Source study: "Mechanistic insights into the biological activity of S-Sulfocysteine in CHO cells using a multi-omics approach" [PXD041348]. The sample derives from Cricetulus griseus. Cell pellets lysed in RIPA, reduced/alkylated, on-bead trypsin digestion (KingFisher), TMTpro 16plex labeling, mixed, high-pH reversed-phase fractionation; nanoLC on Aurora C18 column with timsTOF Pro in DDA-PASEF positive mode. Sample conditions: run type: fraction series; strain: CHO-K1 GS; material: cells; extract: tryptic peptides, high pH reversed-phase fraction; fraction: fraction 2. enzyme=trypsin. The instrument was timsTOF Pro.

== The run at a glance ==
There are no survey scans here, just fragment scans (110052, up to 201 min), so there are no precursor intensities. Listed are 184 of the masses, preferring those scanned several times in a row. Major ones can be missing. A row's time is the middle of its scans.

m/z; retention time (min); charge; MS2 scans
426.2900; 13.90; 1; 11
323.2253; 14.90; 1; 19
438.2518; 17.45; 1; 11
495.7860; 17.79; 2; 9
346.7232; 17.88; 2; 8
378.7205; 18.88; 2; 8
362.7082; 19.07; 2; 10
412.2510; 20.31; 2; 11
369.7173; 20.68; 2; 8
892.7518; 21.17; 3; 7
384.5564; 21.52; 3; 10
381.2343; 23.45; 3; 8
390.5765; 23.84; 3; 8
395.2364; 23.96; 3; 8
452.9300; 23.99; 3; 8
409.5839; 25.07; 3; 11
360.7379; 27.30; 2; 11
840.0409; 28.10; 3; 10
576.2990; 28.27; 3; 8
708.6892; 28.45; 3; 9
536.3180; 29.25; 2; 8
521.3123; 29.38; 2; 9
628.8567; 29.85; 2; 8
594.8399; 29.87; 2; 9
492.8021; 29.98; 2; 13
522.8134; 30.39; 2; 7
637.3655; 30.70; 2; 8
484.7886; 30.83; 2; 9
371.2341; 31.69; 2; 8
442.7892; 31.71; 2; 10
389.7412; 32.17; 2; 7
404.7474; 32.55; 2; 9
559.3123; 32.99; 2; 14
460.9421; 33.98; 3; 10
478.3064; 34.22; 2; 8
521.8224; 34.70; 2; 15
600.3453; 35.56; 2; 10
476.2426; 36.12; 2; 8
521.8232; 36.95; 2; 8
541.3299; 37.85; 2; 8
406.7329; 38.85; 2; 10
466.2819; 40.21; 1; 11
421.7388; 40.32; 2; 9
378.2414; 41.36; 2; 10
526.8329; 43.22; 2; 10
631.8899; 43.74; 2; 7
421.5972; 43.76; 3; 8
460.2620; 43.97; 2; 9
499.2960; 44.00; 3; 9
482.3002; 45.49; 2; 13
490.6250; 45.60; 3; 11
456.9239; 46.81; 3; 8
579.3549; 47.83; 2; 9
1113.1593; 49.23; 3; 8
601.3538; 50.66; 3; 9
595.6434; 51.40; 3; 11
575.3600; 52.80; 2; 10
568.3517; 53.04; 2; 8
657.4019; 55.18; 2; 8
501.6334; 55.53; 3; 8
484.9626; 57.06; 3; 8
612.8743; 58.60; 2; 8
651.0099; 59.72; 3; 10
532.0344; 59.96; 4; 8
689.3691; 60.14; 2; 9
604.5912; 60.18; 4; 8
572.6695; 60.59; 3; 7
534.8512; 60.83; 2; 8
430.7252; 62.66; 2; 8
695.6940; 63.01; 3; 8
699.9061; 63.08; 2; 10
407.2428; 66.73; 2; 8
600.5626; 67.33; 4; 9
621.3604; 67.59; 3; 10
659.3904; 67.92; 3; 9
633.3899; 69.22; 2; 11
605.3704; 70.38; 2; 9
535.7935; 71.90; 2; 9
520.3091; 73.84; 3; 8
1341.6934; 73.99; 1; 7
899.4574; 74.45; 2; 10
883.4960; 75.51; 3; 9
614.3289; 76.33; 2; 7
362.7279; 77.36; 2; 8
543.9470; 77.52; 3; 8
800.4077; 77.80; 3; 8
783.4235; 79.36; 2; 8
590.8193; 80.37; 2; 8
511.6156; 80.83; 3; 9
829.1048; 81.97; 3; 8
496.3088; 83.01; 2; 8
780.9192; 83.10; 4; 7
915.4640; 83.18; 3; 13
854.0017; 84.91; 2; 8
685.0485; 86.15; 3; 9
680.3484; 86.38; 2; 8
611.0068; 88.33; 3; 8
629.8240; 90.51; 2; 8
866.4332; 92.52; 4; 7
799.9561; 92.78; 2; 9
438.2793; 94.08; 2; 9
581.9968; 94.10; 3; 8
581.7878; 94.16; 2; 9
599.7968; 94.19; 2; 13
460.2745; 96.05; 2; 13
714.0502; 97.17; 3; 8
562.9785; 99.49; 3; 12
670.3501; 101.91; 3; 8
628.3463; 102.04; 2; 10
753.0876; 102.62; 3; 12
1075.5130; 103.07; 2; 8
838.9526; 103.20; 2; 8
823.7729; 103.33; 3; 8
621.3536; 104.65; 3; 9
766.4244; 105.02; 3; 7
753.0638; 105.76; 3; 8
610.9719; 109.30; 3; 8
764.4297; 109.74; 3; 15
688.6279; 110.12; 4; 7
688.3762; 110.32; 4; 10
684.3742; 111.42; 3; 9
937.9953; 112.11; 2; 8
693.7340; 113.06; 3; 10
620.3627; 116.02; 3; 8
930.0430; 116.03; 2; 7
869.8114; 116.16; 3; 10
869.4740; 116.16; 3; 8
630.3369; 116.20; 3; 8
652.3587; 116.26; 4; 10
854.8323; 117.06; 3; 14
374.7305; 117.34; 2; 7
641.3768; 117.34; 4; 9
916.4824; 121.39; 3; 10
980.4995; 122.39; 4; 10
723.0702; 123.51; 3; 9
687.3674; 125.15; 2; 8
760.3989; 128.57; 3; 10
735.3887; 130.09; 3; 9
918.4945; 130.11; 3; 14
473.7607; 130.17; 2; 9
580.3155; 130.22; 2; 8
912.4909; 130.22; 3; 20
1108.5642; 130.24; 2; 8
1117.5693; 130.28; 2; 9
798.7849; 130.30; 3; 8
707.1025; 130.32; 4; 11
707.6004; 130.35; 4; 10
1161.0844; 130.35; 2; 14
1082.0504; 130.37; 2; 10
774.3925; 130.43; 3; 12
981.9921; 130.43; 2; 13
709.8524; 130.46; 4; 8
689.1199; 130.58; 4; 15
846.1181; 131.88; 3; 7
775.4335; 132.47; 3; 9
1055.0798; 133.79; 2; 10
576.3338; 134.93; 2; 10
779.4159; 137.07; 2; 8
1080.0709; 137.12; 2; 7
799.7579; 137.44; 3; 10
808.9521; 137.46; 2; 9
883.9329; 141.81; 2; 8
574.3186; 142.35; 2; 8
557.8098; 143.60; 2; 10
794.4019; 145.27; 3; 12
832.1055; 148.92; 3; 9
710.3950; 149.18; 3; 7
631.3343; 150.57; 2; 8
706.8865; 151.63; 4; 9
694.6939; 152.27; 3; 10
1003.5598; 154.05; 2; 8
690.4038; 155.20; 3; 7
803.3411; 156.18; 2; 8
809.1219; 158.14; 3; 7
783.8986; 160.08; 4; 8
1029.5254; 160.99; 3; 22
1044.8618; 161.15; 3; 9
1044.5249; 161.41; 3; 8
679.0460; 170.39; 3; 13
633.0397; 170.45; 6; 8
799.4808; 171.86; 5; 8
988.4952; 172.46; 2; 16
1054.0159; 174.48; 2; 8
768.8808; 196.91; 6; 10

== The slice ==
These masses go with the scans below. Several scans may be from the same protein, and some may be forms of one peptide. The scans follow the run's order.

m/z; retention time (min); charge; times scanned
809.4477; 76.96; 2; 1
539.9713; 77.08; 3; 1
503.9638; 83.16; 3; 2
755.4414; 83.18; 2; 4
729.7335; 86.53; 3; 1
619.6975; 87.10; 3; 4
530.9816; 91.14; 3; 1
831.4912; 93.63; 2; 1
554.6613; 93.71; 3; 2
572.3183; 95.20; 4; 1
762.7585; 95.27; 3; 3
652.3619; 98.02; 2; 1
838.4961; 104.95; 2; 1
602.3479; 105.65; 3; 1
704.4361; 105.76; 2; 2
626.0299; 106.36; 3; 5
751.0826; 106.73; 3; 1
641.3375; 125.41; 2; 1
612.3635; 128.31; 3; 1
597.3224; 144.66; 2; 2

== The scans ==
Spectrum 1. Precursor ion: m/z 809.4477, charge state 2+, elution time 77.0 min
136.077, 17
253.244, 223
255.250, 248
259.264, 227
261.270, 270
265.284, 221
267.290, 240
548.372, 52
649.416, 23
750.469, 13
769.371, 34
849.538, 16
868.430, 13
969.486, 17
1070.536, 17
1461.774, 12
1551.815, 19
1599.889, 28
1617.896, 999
Suggested sequence: [TMTpro]-GEYDVTTPK[TMTpro], probability 0.90
Protein: Neuroblast differentiation-associated protein AHNAK isoform X20 (Ahnak, A0A9J7GVT0)
Peaks accounted for: 548.372 y2+, 649.416 y3+, 750.469 y4+, 849.538 y5+, 769.371 b4+, 868.430 b5+, 969.486 b6+, 1070.536 b7+, 1617.896 p+, 136.077 immonium Y

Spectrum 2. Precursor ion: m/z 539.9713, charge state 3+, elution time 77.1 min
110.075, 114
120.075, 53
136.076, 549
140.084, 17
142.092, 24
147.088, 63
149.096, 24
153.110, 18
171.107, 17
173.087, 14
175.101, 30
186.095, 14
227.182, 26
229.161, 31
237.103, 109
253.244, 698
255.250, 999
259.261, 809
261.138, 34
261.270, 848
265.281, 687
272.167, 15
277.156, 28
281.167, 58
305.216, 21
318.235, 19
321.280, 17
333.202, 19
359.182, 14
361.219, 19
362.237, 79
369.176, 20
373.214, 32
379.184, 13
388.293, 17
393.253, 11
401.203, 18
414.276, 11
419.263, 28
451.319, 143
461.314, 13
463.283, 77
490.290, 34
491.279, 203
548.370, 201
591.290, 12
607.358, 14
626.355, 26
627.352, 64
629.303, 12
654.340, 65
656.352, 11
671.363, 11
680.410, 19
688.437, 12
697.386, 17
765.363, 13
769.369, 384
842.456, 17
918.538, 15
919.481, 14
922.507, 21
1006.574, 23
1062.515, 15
Suggested sequence: [TMTpro]-GEYDVTTPK[TMTpro], probability 0.99
Protein: Neuroblast differentiation-associated protein AHNAK isoform X20 (Ahnak, A0A9J7GVT0)
Peaks accounted for: 451.319 y1+, 548.370 y2+, 362.237 b1+, 491.279 b2+, 654.340 b3+, 769.369 b4+, 463.283 a2+, 136.076 immonium Y, 305.216 whole tag

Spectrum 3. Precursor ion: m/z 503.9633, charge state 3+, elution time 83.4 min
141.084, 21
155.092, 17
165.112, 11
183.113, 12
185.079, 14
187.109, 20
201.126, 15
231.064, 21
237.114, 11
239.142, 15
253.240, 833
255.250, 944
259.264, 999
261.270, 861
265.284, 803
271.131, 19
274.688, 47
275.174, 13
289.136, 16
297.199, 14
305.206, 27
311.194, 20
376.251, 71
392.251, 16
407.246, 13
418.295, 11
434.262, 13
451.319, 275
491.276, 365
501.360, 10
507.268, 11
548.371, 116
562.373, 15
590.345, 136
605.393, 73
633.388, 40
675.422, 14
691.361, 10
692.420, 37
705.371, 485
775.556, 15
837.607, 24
Suggested sequence: [TMTpro]-ADVDISGPK[TMTpro], probability 0.99
Protein: Neuroblast differentiation-associated protein AHNAK isoform X20 (Ahnak, A0A9J7GVT0)
Peaks accounted for: 451.319 y1+, 548.371 y2+, 274.688 y2++, 605.393 y3+, 692.420 y4+, 376.251 b1+, 491.276 b2+, 590.345 b3+, 705.371 b4+

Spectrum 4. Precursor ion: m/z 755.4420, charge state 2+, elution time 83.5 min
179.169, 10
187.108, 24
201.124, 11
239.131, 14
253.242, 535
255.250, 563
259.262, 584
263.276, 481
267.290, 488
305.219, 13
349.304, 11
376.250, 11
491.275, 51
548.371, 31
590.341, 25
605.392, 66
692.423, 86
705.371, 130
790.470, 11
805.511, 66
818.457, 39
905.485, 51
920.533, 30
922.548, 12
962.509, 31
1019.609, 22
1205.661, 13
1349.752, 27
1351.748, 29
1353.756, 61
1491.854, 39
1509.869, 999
Same neutral mass as scan 3, in a different charge state and at about the same time. Shared peaks include that scan's b1+, b2+, b3+, b4+, y2+, y3+ and y4+.
Suggested sequence: [TMTpro]-ADVDISGPK[TMTpro], probability 0.90
Protein: Neuroblast differentiation-associated protein AHNAK isoform X20 (Ahnak, A0A9J7GVT0)
Peaks accounted for: 548.371 y2+, 605.392 y3+, 692.423 y4+, 805.511 y5+, 920.533 y6+, 1019.609 y7+, 376.250 b1+, 491.275 b2+, 590.341 b3+, 705.371 b4+, 818.457 b5+, 905.485 b6+, 962.509 b7+, 1509.869 p+

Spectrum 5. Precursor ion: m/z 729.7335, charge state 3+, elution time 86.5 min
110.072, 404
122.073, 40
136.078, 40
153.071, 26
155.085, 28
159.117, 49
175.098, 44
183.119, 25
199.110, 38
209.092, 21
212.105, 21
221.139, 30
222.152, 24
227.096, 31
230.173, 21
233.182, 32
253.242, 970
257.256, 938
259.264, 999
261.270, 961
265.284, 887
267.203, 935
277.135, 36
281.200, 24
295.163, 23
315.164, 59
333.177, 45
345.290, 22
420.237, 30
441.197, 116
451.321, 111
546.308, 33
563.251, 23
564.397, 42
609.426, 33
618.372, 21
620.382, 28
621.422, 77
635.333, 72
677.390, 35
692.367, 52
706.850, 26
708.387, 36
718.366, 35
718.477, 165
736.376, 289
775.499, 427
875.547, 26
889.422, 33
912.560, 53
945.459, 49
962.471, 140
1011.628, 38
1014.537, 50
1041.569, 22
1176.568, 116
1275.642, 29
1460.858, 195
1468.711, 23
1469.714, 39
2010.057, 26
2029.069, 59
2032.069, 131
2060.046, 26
Suggested sequence: [TMTpro]-DTNTPEVDVHGPGLK[TMTpro], probability 0.99
Protein: Neuroblast differentiation-associated protein AHNAK isoform X20 (Ahnak, A0A9J7GVT0)
Peaks accounted for: 451.321 y1+, 564.397 y2+, 621.422 y3+, 718.477 y4+, 775.499 y5+, 912.560 y6+, 1011.628 y7+, 420.237 b1+, 635.333 b3+, 736.376 b4+, 962.471 b6+, 1176.568 b8+, 1275.642 b9+, 706.850 b10++, 1469.714 b11+, 718.366 b4-H2O+, 945.459 b6-NH3+, 708.387 a4+, 441.197 int(PEVD), 110.072 immonium H

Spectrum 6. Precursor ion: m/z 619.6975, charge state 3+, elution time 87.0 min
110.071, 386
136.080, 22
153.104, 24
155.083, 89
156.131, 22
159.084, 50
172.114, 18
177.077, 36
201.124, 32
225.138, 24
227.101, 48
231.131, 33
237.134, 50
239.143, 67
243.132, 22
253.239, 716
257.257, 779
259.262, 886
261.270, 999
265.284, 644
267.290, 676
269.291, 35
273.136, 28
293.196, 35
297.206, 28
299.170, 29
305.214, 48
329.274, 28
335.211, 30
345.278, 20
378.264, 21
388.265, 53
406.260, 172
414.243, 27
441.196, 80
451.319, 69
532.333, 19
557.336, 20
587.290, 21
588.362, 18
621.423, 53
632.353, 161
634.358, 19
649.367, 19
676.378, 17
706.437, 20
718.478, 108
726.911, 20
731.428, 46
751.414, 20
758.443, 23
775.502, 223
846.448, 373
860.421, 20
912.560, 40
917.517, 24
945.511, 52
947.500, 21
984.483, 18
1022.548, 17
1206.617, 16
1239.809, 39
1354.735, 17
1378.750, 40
Relative to scan 5, this peptide measures about 330.11 Da lighter. Shared peaks include scan 5's y1+, y3+, y4+, y5+ and y6+. Shifted by that mass: scan 5's b4+ to 406.260 (b1+ here), b6+ to 632.353 (b3+ here), b8+ to 846.448 (b5+ here).
Suggested sequence: [TMTpro]-TPEVDVHGPGLK[TMTpro], probability 0.99
Protein: Neuroblast differentiation-associated protein AHNAK isoform X20 (Ahnak, A0A9J7GVT0)
Peaks accounted for: 451.319 y1+, 621.423 y3+, 718.478 y4+, 775.502 y5+, 912.560 y6+, 406.260 b1+, 632.353 b3+, 731.428 b4+, 846.448 b5+, 945.511 b6+, 378.264 a1+, 917.517 a6+, 441.196 int(PEVD), 110.071 immonium H, 305.214 whole tag

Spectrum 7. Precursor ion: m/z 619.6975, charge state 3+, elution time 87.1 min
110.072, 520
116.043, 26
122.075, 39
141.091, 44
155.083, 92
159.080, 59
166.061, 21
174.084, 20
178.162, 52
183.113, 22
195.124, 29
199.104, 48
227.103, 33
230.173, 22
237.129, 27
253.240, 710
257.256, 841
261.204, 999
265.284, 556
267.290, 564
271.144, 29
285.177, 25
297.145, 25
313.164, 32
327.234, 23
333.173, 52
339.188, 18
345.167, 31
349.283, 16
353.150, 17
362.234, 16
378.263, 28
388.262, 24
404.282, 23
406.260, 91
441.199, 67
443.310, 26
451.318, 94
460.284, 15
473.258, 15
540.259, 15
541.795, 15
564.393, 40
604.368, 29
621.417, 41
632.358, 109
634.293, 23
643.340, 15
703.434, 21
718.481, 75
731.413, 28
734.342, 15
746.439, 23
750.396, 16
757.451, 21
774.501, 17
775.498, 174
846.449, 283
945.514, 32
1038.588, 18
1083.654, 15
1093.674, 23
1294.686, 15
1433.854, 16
The same precursor as scan 6 and at about the same time. The peaks in common include scan 6's b3+, b4+, b5+, b6+, y1+, y3+, y4+ and y5+.
Suggested sequence: [TMTpro]-TPEVDVHGPGLK[TMTpro], probability 0.99
Protein: Neuroblast differentiation-associated protein AHNAK isoform X20 (Ahnak, A0A9J7GVT0)
Peaks accounted for: 451.318 y1+, 564.393 y2+, 621.417 y3+, 718.481 y4+, 775.498 y5+, 406.260 b1+, 632.358 b3+, 731.413 b4+, 846.449 b5+, 945.514 b6+, 541.795 b7++, 378.263 a1+, 604.368 a3+, 441.199 int(PEVD), 110.072 immonium H

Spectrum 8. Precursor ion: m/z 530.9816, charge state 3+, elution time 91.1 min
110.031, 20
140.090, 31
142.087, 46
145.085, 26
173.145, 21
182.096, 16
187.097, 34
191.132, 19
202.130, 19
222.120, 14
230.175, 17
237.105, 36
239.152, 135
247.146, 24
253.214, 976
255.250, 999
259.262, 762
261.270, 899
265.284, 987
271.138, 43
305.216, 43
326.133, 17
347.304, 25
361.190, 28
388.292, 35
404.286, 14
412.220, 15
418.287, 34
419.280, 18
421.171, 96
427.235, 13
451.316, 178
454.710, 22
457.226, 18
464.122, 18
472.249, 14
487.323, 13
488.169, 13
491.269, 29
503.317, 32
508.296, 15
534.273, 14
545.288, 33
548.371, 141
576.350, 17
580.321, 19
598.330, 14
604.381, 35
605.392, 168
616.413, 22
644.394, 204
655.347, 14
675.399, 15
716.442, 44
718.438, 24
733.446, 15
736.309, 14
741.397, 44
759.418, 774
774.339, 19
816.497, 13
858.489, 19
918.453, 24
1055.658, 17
Suggested sequence: [TMTpro]-PELDVQGPK[TMTpro], probability 0.99
Protein: Neuroblast differentiation-associated protein AHNAK isoform X20 (Ahnak, A0A9J7GVT0)
Peaks accounted for: 451.316 y1+, 548.371 y2+, 605.392 y3+, 733.446 y4+, 644.394 b3+, 759.418 b4+, 858.489 b5+, 741.397 b4-H2O+, 503.317 a2+, 457.226 int(ELDV), 305.216 whole tag

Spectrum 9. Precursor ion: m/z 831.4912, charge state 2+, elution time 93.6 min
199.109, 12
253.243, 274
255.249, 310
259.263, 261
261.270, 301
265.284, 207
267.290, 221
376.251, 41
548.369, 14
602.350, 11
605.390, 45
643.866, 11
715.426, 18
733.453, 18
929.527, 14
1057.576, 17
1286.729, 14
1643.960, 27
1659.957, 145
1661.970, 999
Against scan 8, the neutral mass is about 71.04 Da heavier. The peaks in common include scan 8's y2+, y3+ and y4+. Moved by the same mass: that scan's b3+ to 715.426 (b4+ here), b5+ to 929.527 (b6+ here).
Suggested sequence: [TMTpro]-APELDVQGPK[TMTpro], probability 0.90
Protein: Neuroblast differentiation-associated protein AHNAK isoform X20 (Ahnak, A0A9J7GVT0)
Peaks accounted for: 548.369 y2+, 605.390 y3+, 733.453 y4+, 1286.729 y9+, 643.866 y9++, 376.251 b1+, 602.350 b3+, 715.426 b4+, 929.527 b6+, 1057.576 b7+, 1661.970 p+

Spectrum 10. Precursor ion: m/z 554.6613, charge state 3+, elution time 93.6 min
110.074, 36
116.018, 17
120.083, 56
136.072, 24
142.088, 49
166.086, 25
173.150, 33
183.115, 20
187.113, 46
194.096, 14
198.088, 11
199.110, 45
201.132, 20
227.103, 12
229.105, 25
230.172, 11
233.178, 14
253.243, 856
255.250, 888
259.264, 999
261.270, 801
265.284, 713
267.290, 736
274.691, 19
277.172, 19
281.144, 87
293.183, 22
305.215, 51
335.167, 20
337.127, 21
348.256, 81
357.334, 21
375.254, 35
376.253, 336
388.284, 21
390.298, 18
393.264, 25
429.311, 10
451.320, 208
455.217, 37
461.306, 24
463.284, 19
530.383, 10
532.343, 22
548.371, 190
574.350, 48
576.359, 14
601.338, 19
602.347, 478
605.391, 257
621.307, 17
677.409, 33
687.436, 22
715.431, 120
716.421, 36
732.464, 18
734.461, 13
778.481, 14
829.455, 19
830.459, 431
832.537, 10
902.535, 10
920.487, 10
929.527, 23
The same neutral mass as scan 9, in a different charge state and at about the same time. The peaks in common include that scan's b1+, b3+, b4+, b6+, y2+ and y3+.
Suggested sequence: [TMTpro]-APELDVQGPK[TMTpro], probability 0.99
Protein: Neuroblast differentiation-associated protein AHNAK isoform X20 (Ahnak, A0A9J7GVT0)
Peaks accounted for: 451.320 y1+, 548.371 y2+, 274.691 y2++, 605.391 y3+, 376.253 b1+, 602.347 b3+, 715.431 b4+, 830.459 b5+, 929.527 b6+, 716.421 y4-NH3+, 348.256 a1+, 574.350 a3+, 687.436 a4+, 455.217 int(PELD), 305.215 whole tag

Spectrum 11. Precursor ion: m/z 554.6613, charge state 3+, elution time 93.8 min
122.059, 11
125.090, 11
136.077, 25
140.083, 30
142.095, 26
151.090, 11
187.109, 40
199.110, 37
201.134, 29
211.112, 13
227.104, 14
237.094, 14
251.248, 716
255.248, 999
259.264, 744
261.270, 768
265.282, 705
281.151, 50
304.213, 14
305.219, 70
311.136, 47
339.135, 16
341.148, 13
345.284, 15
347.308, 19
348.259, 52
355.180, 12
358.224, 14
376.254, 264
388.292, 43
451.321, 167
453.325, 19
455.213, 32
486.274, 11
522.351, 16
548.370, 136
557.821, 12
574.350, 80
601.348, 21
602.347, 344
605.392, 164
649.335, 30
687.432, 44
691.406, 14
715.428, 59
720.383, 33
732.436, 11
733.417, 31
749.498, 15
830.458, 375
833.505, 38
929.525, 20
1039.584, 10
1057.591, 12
The same precursor as scan 10 and at about the same time. The peaks in common include scan 10's b1+, b3+, b4+, b5+, b6+, y1+, y2+ and y3+.
Suggested sequence: [TMTpro]-APELDVQGPK[TMTpro], probability 0.99
Protein: Neuroblast differentiation-associated protein AHNAK isoform X20 (Ahnak, A0A9J7GVT0)
Peaks accounted for: 451.321 y1+, 548.370 y2+, 605.392 y3+, 376.254 b1+, 602.347 b3+, 715.428 b4+, 830.458 b5+, 929.525 b6+, 1057.591 b7+, 1039.584 b7-H2O+, 348.259 a1+, 574.350 a3+, 687.432 a4+, 455.213 int(PELD)

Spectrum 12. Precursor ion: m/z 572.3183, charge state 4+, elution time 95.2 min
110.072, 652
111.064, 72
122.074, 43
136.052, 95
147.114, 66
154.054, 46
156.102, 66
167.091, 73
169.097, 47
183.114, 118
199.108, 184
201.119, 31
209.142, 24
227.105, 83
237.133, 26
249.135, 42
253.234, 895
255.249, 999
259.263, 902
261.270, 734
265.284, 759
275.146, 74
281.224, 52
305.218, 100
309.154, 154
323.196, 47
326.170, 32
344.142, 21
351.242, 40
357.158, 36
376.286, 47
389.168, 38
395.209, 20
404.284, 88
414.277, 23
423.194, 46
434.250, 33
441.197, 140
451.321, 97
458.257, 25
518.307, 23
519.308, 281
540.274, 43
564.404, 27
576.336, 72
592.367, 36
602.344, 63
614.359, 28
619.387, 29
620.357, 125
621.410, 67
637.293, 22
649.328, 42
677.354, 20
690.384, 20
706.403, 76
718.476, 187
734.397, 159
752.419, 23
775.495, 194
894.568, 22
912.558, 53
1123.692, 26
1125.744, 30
Against scan 5, this peptide measures about 99.07 Da heavier. Recurring here: scan 5's y1+, y2+, y4+, y5+ and y6+. Shifted by that mass: scan 5's b1+ to 519.308 (b2+ here), b3+ to 734.397 (b4+ here).
Suggested sequence: [TMTpro]-VDTNTPEVDVHGPGLK[TMTpro], probability 0.99
Protein: Neuroblast differentiation-associated protein AHNAK isoform X20 (Ahnak, A0A9J7GVT0)
Peaks accounted for: 451.321 y1+, 564.404 y2+, 718.476 y4+, 775.495 y5+, 912.558 y6+, 404.284 b1+, 519.308 b2+, 620.357 b3+, 734.397 b4+, 602.344 b3-H2O+, 376.286 a1+, 592.367 a3+, 706.403 a4+, 326.170 int(PEV), 344.142 int(EVD), 441.197 int(PEVD), 110.072 immonium H

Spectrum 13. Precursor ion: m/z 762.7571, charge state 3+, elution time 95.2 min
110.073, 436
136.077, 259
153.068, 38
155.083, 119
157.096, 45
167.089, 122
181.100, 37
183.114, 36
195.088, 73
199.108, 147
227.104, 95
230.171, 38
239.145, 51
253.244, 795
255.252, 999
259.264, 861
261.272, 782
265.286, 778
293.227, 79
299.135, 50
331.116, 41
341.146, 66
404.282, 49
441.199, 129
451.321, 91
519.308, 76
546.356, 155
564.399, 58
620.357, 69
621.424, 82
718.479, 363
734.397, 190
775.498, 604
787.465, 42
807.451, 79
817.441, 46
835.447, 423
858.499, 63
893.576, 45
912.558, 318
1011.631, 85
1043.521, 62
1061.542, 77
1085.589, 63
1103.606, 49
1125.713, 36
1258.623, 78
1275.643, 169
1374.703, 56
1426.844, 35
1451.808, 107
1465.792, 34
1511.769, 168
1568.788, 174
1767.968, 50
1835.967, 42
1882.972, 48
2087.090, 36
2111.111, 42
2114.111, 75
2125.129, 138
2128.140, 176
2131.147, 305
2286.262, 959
Same neutral mass as scan 12, in a different charge state and at about the same time. Recurring here: that scan's b2+, b3+, b4+, y1+, y2+, y4+, y5+ and y6+.
Suggested sequence: [TMTpro]-VDTNTPEVDVHGPGLK[TMTpro], probability 0.99
Protein: Neuroblast differentiation-associated protein AHNAK isoform X20 (Ahnak, A0A9J7GVT0)
Peaks accounted for: 451.321 y1+, 564.399 y2+, 621.424 y3+, 718.479 y4+, 775.498 y5+, 912.558 y6+, 1011.631 y7+, 1451.808 y11+, 1767.968 y14+, 1882.972 y15+, 404.282 b1+, 519.308 b2+, 620.357 b3+, 734.397 b4+, 835.447 b5+, 1061.542 b7+, 1275.643 b9+, 1374.703 b10+, 1511.769 b11+, 1568.788 b12+, 1835.967 b15+, 817.441 b5-H2O+, 1043.521 b7-H2O+, 1258.623 b9-NH3+, 807.451 a5+, 2286.262 p+, 441.199 int(PEVD), 110.073 immonium H

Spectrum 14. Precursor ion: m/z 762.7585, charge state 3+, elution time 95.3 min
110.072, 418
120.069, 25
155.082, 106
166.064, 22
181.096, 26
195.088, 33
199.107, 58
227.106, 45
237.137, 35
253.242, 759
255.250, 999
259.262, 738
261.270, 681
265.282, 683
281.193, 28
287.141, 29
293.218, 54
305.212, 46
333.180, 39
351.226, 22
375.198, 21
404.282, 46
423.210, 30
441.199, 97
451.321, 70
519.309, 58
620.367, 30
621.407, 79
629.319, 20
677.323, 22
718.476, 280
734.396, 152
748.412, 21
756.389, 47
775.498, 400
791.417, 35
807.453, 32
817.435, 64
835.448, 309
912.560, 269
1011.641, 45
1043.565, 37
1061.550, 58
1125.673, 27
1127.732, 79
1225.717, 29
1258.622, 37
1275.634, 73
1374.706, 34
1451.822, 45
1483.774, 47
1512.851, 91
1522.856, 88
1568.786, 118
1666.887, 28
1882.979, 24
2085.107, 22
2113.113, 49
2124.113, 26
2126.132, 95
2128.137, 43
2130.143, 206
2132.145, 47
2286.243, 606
The same precursor as scan 13 and at about the same time. Shared peaks include scan 13's b12+, y1+, y4+, y5+, y6+, y7+, y11+ and y15+.
Suggested sequence: [TMTpro]-VDTNTPEVDVHGPGLK[TMTpro], probability 0.99
Protein: Neuroblast differentiation-associated protein AHNAK isoform X20 (Ahnak, A0A9J7GVT0)
Peaks accounted for: 451.321 y1+, 718.476 y4+, 775.498 y5+, 912.560 y6+, 1011.641 y7+, 1225.717 y9+, 1451.822 y11+, 1666.887 y13+, 1882.979 y15+, 404.282 b1+, 519.309 b2+, 620.367 b3+, 734.396 b4+, 835.448 b5+, 1061.550 b7+, 1275.634 b9+, 1374.706 b10+, 756.389 b11++, 1568.786 b12+, 351.226 y4-NH3++, 817.435 b5-H2O+, 1258.622 b9-NH3+, 807.453 a5+, 2286.243 p+, 441.199 int(PEVD), 677.323 int(PEVDVH), 110.072 immonium H, 305.212 whole tag

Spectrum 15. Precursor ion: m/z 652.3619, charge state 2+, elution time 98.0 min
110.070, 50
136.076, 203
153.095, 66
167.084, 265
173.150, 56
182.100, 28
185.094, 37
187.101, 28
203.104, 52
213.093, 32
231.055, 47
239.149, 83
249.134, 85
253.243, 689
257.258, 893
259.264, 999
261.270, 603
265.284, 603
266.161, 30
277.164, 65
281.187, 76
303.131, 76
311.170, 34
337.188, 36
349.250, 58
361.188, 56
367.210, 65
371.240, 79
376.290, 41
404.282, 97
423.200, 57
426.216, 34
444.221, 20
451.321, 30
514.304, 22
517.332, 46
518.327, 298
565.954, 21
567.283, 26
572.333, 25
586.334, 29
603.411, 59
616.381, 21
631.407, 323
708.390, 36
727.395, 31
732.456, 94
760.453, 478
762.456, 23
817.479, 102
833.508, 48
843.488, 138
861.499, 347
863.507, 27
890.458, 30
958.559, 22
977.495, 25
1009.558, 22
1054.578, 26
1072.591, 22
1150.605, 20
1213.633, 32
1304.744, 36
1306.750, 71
Suggested sequence: [TMTpro]-VNIETPNVN, probability 0.99
Protein: Neuroblast differentiation-associated protein AHNAK isoform X20 (Ahnak, A0A9J7GVT0)
Peaks accounted for: 404.282 b1+, 518.327 b2+, 631.407 b3+, 760.453 b4+, 861.499 b5+, 958.559 b6+, 1072.591 b7+, 843.488 b5-H2O+, 1054.578 b7-H2O+, 376.290 a1+, 603.411 a3+, 732.456 a4+, 833.508 a5+, 311.170 int(PNV)

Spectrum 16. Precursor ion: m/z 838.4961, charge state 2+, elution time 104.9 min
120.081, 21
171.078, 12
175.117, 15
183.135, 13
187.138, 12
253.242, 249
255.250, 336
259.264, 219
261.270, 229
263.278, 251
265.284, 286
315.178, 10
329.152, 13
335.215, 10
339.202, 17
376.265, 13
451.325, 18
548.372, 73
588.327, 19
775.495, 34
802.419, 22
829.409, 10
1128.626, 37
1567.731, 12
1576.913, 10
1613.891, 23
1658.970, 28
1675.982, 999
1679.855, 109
Suggested sequence: [TMTpro]-GPEVDVNLPK[TMTpro], probability 0.85 / another sequence or form, probability 0.15
Protein: Neuroblast differentiation-associated protein AHNAK isoform X20 (Ahnak, A0A9J7GVT0)
Peaks accounted for: 451.325 y1+, 548.372 y2+, 775.495 y4+, 588.327 b3+, 802.419 b5+, 1128.626 b8+, 1675.982 p+

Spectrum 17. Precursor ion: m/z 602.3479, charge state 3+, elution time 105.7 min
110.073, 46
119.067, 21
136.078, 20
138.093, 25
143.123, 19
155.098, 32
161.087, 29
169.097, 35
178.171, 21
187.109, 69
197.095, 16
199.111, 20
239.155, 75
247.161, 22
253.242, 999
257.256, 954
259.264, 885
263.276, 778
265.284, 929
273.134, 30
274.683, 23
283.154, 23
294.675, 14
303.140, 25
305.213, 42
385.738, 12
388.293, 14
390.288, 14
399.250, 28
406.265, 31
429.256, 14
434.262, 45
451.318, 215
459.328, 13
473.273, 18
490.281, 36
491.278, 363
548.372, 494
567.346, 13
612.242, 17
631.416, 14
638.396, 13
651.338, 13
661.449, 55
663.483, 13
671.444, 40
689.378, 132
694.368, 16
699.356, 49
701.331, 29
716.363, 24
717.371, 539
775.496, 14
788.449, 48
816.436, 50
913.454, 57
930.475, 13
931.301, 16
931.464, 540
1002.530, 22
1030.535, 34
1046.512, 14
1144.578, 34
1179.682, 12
Against scan 16, this peptide measures about 129.04 Da heavier. The peaks in common include scan 16's y1+, y2+ and y4+. Shifted by that mass: that scan's b3+ to 717.371 (b4+ here), b5+ to 931.464 (b6+ here).
Suggested sequence: [TMTpro]-EGPEVDVNLPK[TMTpro], probability 0.99
Protein: Neuroblast differentiation-associated protein AHNAK isoform X20 (Ahnak, A0A9J7GVT0)
Peaks accounted for: 451.318 y1+, 548.372 y2+, 661.449 y3+, 775.496 y4+, 491.278 b2+, 717.371 b4+, 816.436 b5+, 931.464 b6+, 1030.535 b7+, 1144.578 b8+, 699.356 b4-H2O+, 913.454 b6-H2O+, 406.265 a1+, 689.378 a4+, 788.449 a5+, 305.213 whole tag

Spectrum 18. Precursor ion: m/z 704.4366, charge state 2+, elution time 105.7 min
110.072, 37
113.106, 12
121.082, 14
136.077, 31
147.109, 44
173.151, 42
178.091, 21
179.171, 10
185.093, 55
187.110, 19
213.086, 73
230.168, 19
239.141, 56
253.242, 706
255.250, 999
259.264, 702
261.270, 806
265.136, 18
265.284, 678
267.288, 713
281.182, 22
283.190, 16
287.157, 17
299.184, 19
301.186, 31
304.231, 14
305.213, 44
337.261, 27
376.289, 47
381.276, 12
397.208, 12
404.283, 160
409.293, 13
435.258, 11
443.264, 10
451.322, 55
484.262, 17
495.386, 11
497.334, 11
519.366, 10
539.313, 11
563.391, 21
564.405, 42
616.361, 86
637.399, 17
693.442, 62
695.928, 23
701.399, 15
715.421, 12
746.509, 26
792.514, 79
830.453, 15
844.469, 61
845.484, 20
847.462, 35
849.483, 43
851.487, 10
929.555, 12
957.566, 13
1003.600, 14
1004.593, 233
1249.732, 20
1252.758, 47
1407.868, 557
Suggested sequence: [TMTpro]-VPDVELK[TMTpro], probability 0.90
Protein: Neuroblast differentiation-associated protein AHNAK isoform X20 (Ahnak, A0A9J7GVT0)
Peaks accounted for: 451.322 y1+, 564.405 y2+, 693.442 y3+, 792.514 y4+, 1004.593 y6+, 404.283 b1+, 616.361 b3+, 715.421 b4+, 844.469 b5+, 957.566 b6+, 376.289 a1+, 929.555 a6+, 695.928 p-NH3++, 1407.868 p+, 305.213 whole tag

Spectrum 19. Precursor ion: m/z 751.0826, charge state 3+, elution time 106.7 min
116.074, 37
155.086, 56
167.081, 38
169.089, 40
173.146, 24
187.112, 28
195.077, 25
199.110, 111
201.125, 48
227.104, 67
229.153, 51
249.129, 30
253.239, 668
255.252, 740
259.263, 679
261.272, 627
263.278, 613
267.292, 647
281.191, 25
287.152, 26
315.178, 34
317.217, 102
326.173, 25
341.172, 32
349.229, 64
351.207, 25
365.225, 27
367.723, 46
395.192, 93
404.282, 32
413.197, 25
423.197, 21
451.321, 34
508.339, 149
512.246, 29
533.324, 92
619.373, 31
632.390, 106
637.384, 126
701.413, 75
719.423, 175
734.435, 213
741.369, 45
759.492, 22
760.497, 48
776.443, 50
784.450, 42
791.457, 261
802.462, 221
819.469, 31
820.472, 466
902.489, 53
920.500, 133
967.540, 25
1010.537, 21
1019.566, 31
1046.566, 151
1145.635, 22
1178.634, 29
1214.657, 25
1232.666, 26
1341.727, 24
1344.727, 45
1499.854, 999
Suggested sequence: [TMTpro]-VEVSTPEVSVEGPEGK[TMTpro], probability 0.99
Protein: Neuroblast differentiation-associated protein AHNAK isoform X20 (Ahnak, A0A9J7GVT0)
Peaks accounted for: 451.321 y1+, 508.339 y2+, 637.384 y3+, 734.435 y4+, 367.723 y4++, 791.457 y5+, 920.500 y6+, 1019.566 y7+, 404.282 b1+, 533.324 b2+, 632.390 b3+, 719.423 b4+, 820.472 b5+, 1046.566 b7+, 1145.635 b8+, 1232.666 b9+, 619.373 y3-H2O+, 902.489 y6-H2O+, 701.413 b4-H2O+, 802.462 b5-H2O+, 1214.657 b9-H2O+, 326.173 int(PEV)

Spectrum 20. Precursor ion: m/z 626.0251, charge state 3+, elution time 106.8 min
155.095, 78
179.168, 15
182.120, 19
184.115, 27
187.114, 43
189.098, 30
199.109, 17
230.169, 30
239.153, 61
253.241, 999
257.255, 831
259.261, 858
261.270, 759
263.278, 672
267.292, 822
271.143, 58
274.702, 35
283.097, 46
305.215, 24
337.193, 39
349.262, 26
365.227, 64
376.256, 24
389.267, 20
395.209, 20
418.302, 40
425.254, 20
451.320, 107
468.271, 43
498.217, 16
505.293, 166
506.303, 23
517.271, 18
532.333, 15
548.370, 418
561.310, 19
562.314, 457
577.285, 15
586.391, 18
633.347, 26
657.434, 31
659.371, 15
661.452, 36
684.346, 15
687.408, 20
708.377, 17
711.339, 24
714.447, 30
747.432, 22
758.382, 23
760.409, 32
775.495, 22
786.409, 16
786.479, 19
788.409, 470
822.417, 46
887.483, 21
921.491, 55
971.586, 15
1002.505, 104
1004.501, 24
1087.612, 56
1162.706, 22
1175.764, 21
Compared with scan 17, this peptide measures about 71.03 Da heavier. Shared peaks include that scan's y1+, y2+, y3+ and y4+. Moved by the same mass: scan 17's b2+ to 562.314 (b3+ here), b4+ to 788.409 (b5+ here), b5+ to 887.483 (b6+ here), b6+ to 1002.505 (b7+ here).
Suggested sequence: [TMTpro]-AEGPEVDVNLPK[TMTpro], probability 0.99
Protein: Neuroblast differentiation-associated protein AHNAK isoform X20 (Ahnak, A0A9J7GVT0)
Peaks accounted for: 451.320 y1+, 548.370 y2+, 661.452 y3+, 775.495 y4+, 376.256 b1+, 505.293 b2+, 562.314 b3+, 659.371 b4+, 788.409 b5+, 887.483 b6+, 1002.505 b7+, 971.586 y6-H2O+, 760.409 a5+, 305.215 whole tag

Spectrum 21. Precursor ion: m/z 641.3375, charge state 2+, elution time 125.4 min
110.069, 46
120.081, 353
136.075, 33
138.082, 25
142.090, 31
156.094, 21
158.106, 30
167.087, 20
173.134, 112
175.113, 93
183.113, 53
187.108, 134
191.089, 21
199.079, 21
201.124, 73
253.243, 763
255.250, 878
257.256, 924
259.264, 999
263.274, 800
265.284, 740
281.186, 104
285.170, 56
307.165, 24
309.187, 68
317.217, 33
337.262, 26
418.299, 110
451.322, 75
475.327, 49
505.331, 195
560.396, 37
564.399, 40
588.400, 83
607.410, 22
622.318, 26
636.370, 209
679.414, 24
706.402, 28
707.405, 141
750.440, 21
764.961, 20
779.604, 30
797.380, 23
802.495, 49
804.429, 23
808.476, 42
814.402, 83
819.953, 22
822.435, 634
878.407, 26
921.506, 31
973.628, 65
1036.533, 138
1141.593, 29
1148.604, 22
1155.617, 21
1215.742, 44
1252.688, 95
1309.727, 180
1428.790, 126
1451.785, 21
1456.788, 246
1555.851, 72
Suggested sequence: [TMTpro]-ISMADVDLN, probability 0.99
Protein: Neuroblast differentiation-associated protein AHNAK isoform X20 (Ahnak, A0A9J7GVT0)
Peaks accounted for: 418.299 b1+, 505.331 b2+, 636.370 b3+, 707.405 b4+, 822.435 b5+, 921.506 b6+, 1036.533 b7+, 804.429 b5-H2O+, 679.414 a4+

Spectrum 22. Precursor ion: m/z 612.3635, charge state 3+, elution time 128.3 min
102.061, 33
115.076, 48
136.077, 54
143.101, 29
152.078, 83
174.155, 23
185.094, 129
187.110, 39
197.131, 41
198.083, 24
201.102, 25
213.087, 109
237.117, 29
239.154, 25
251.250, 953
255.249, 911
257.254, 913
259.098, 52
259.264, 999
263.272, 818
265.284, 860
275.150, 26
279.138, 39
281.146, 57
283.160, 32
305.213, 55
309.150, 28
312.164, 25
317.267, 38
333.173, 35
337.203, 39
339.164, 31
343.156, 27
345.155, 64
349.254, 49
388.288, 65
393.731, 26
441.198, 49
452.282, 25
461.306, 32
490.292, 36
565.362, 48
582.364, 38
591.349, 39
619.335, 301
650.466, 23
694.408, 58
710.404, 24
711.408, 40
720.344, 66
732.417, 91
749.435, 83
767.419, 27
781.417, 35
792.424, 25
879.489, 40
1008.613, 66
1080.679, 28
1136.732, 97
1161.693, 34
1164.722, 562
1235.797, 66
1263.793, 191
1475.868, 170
Suggested sequence: [TMTpro]-AGGEIK[TMTpro]VPDVEL, probability 0.65 / another sequence or form, probability 0.35
Protein: Neuroblast differentiation-associated protein AHNAK isoform X20 (Ahnak, A0A9J7GVT0), if the peptide is right
Peaks accounted for: 490.292 b3+, 619.335 b4+, 732.417 b5+, 1164.722 b6+, 1263.793 b7+, 1475.868 b9+, 1136.732 a6+, 1235.797 a7+, 305.213 whole tag

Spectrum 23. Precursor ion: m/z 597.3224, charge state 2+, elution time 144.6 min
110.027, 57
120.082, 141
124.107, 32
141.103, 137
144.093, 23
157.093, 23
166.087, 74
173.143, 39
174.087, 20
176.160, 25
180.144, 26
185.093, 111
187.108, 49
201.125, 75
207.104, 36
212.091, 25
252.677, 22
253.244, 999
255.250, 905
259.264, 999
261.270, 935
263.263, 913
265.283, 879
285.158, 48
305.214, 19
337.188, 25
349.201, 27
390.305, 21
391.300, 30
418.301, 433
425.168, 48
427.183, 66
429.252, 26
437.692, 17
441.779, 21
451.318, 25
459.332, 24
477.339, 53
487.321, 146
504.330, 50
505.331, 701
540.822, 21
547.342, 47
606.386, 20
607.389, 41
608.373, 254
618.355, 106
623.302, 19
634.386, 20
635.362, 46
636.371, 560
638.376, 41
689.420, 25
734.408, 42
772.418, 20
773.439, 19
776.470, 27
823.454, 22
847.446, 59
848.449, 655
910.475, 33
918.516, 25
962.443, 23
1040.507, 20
Suggested sequence: [TMTpro]-ISMPDVDL, probability 0.85 / another sequence or form, probability 0.15
Protein: Neuroblast differentiation-associated protein AHNAK isoform X20 (Ahnak, A0A9J7GVT0)
Peaks accounted for: 418.301 b1+, 505.331 b2+, 636.371 b3+, 848.449 b5+, 487.321 b2-H2O+, 618.355 b3-H2O+, 390.305 a1+, 477.339 a2+, 608.373 a3+, 427.183 int(PDVD), 305.214 whole tag

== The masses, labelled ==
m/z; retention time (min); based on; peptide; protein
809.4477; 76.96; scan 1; [TMTpro]-GEYDVTTPK[TMTpro]; Ahnak
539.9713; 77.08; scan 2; [TMTpro]-GEYDVTTPK[TMTpro]; Ahnak
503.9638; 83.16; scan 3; [TMTpro]-ADVDISGPK[TMTpro]; Ahnak
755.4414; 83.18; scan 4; [TMTpro]-ADVDISGPK[TMTpro]; Ahnak
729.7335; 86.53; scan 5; [TMTpro]-DTNTPEVDVHGPGLK[TMTpro]; Ahnak
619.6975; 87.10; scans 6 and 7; [TMTpro]-TPEVDVHGPGLK[TMTpro]; Ahnak
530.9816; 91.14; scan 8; [TMTpro]-PELDVQGPK[TMTpro]; Ahnak
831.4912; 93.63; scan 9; [TMTpro]-APELDVQGPK[TMTpro]; Ahnak
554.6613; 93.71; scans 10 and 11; [TMTpro]-APELDVQGPK[TMTpro]; Ahnak
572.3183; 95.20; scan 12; [TMTpro]-VDTNTPEVDVHGPGLK[TMTpro]; Ahnak
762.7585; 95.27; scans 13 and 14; [TMTpro]-VDTNTPEVDVHGPGLK[TMTpro]; Ahnak
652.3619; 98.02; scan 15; [TMTpro]-VNIETPNVN; Ahnak
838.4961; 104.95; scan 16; [TMTpro]-GPEVDVNLPK[TMTpro]; Ahnak
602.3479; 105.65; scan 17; [TMTpro]-EGPEVDVNLPK[TMTpro]; Ahnak
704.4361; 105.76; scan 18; [TMTpro]-VPDVELK[TMTpro]; Ahnak
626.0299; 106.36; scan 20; [TMTpro]-AEGPEVDVNLPK[TMTpro]; Ahnak
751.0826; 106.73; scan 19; [TMTpro]-VEVSTPEVSVEGPEGK[TMTpro]; Ahnak
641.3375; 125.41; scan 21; [TMTpro]-ISMADVDLN; Ahnak
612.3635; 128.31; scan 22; [TMTpro]-AGGEIK[TMTpro]VPDVEL (uncertain); Ahnak, if the peptide is right
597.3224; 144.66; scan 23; [TMTpro]-ISMPDVDL; Ahnak

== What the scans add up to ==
- Scans 1, 2, 3, 4, 5, 6, 7, 8, 9, 10, 11, 12, 13, 14, 15, 16, 17, 18, 19, 20, 21 and 23: 15 peptides of Neuroblast differentiation-associated protein AHNAK isoform X20 (Ahnak, A0A9J7GVT0). These scans cover residues 571-579, 602-611, 666-674, 699-706, 715-723, 733-748, 764-800 and 849-855 of its 5551 residues. Scan 22 may belong here too.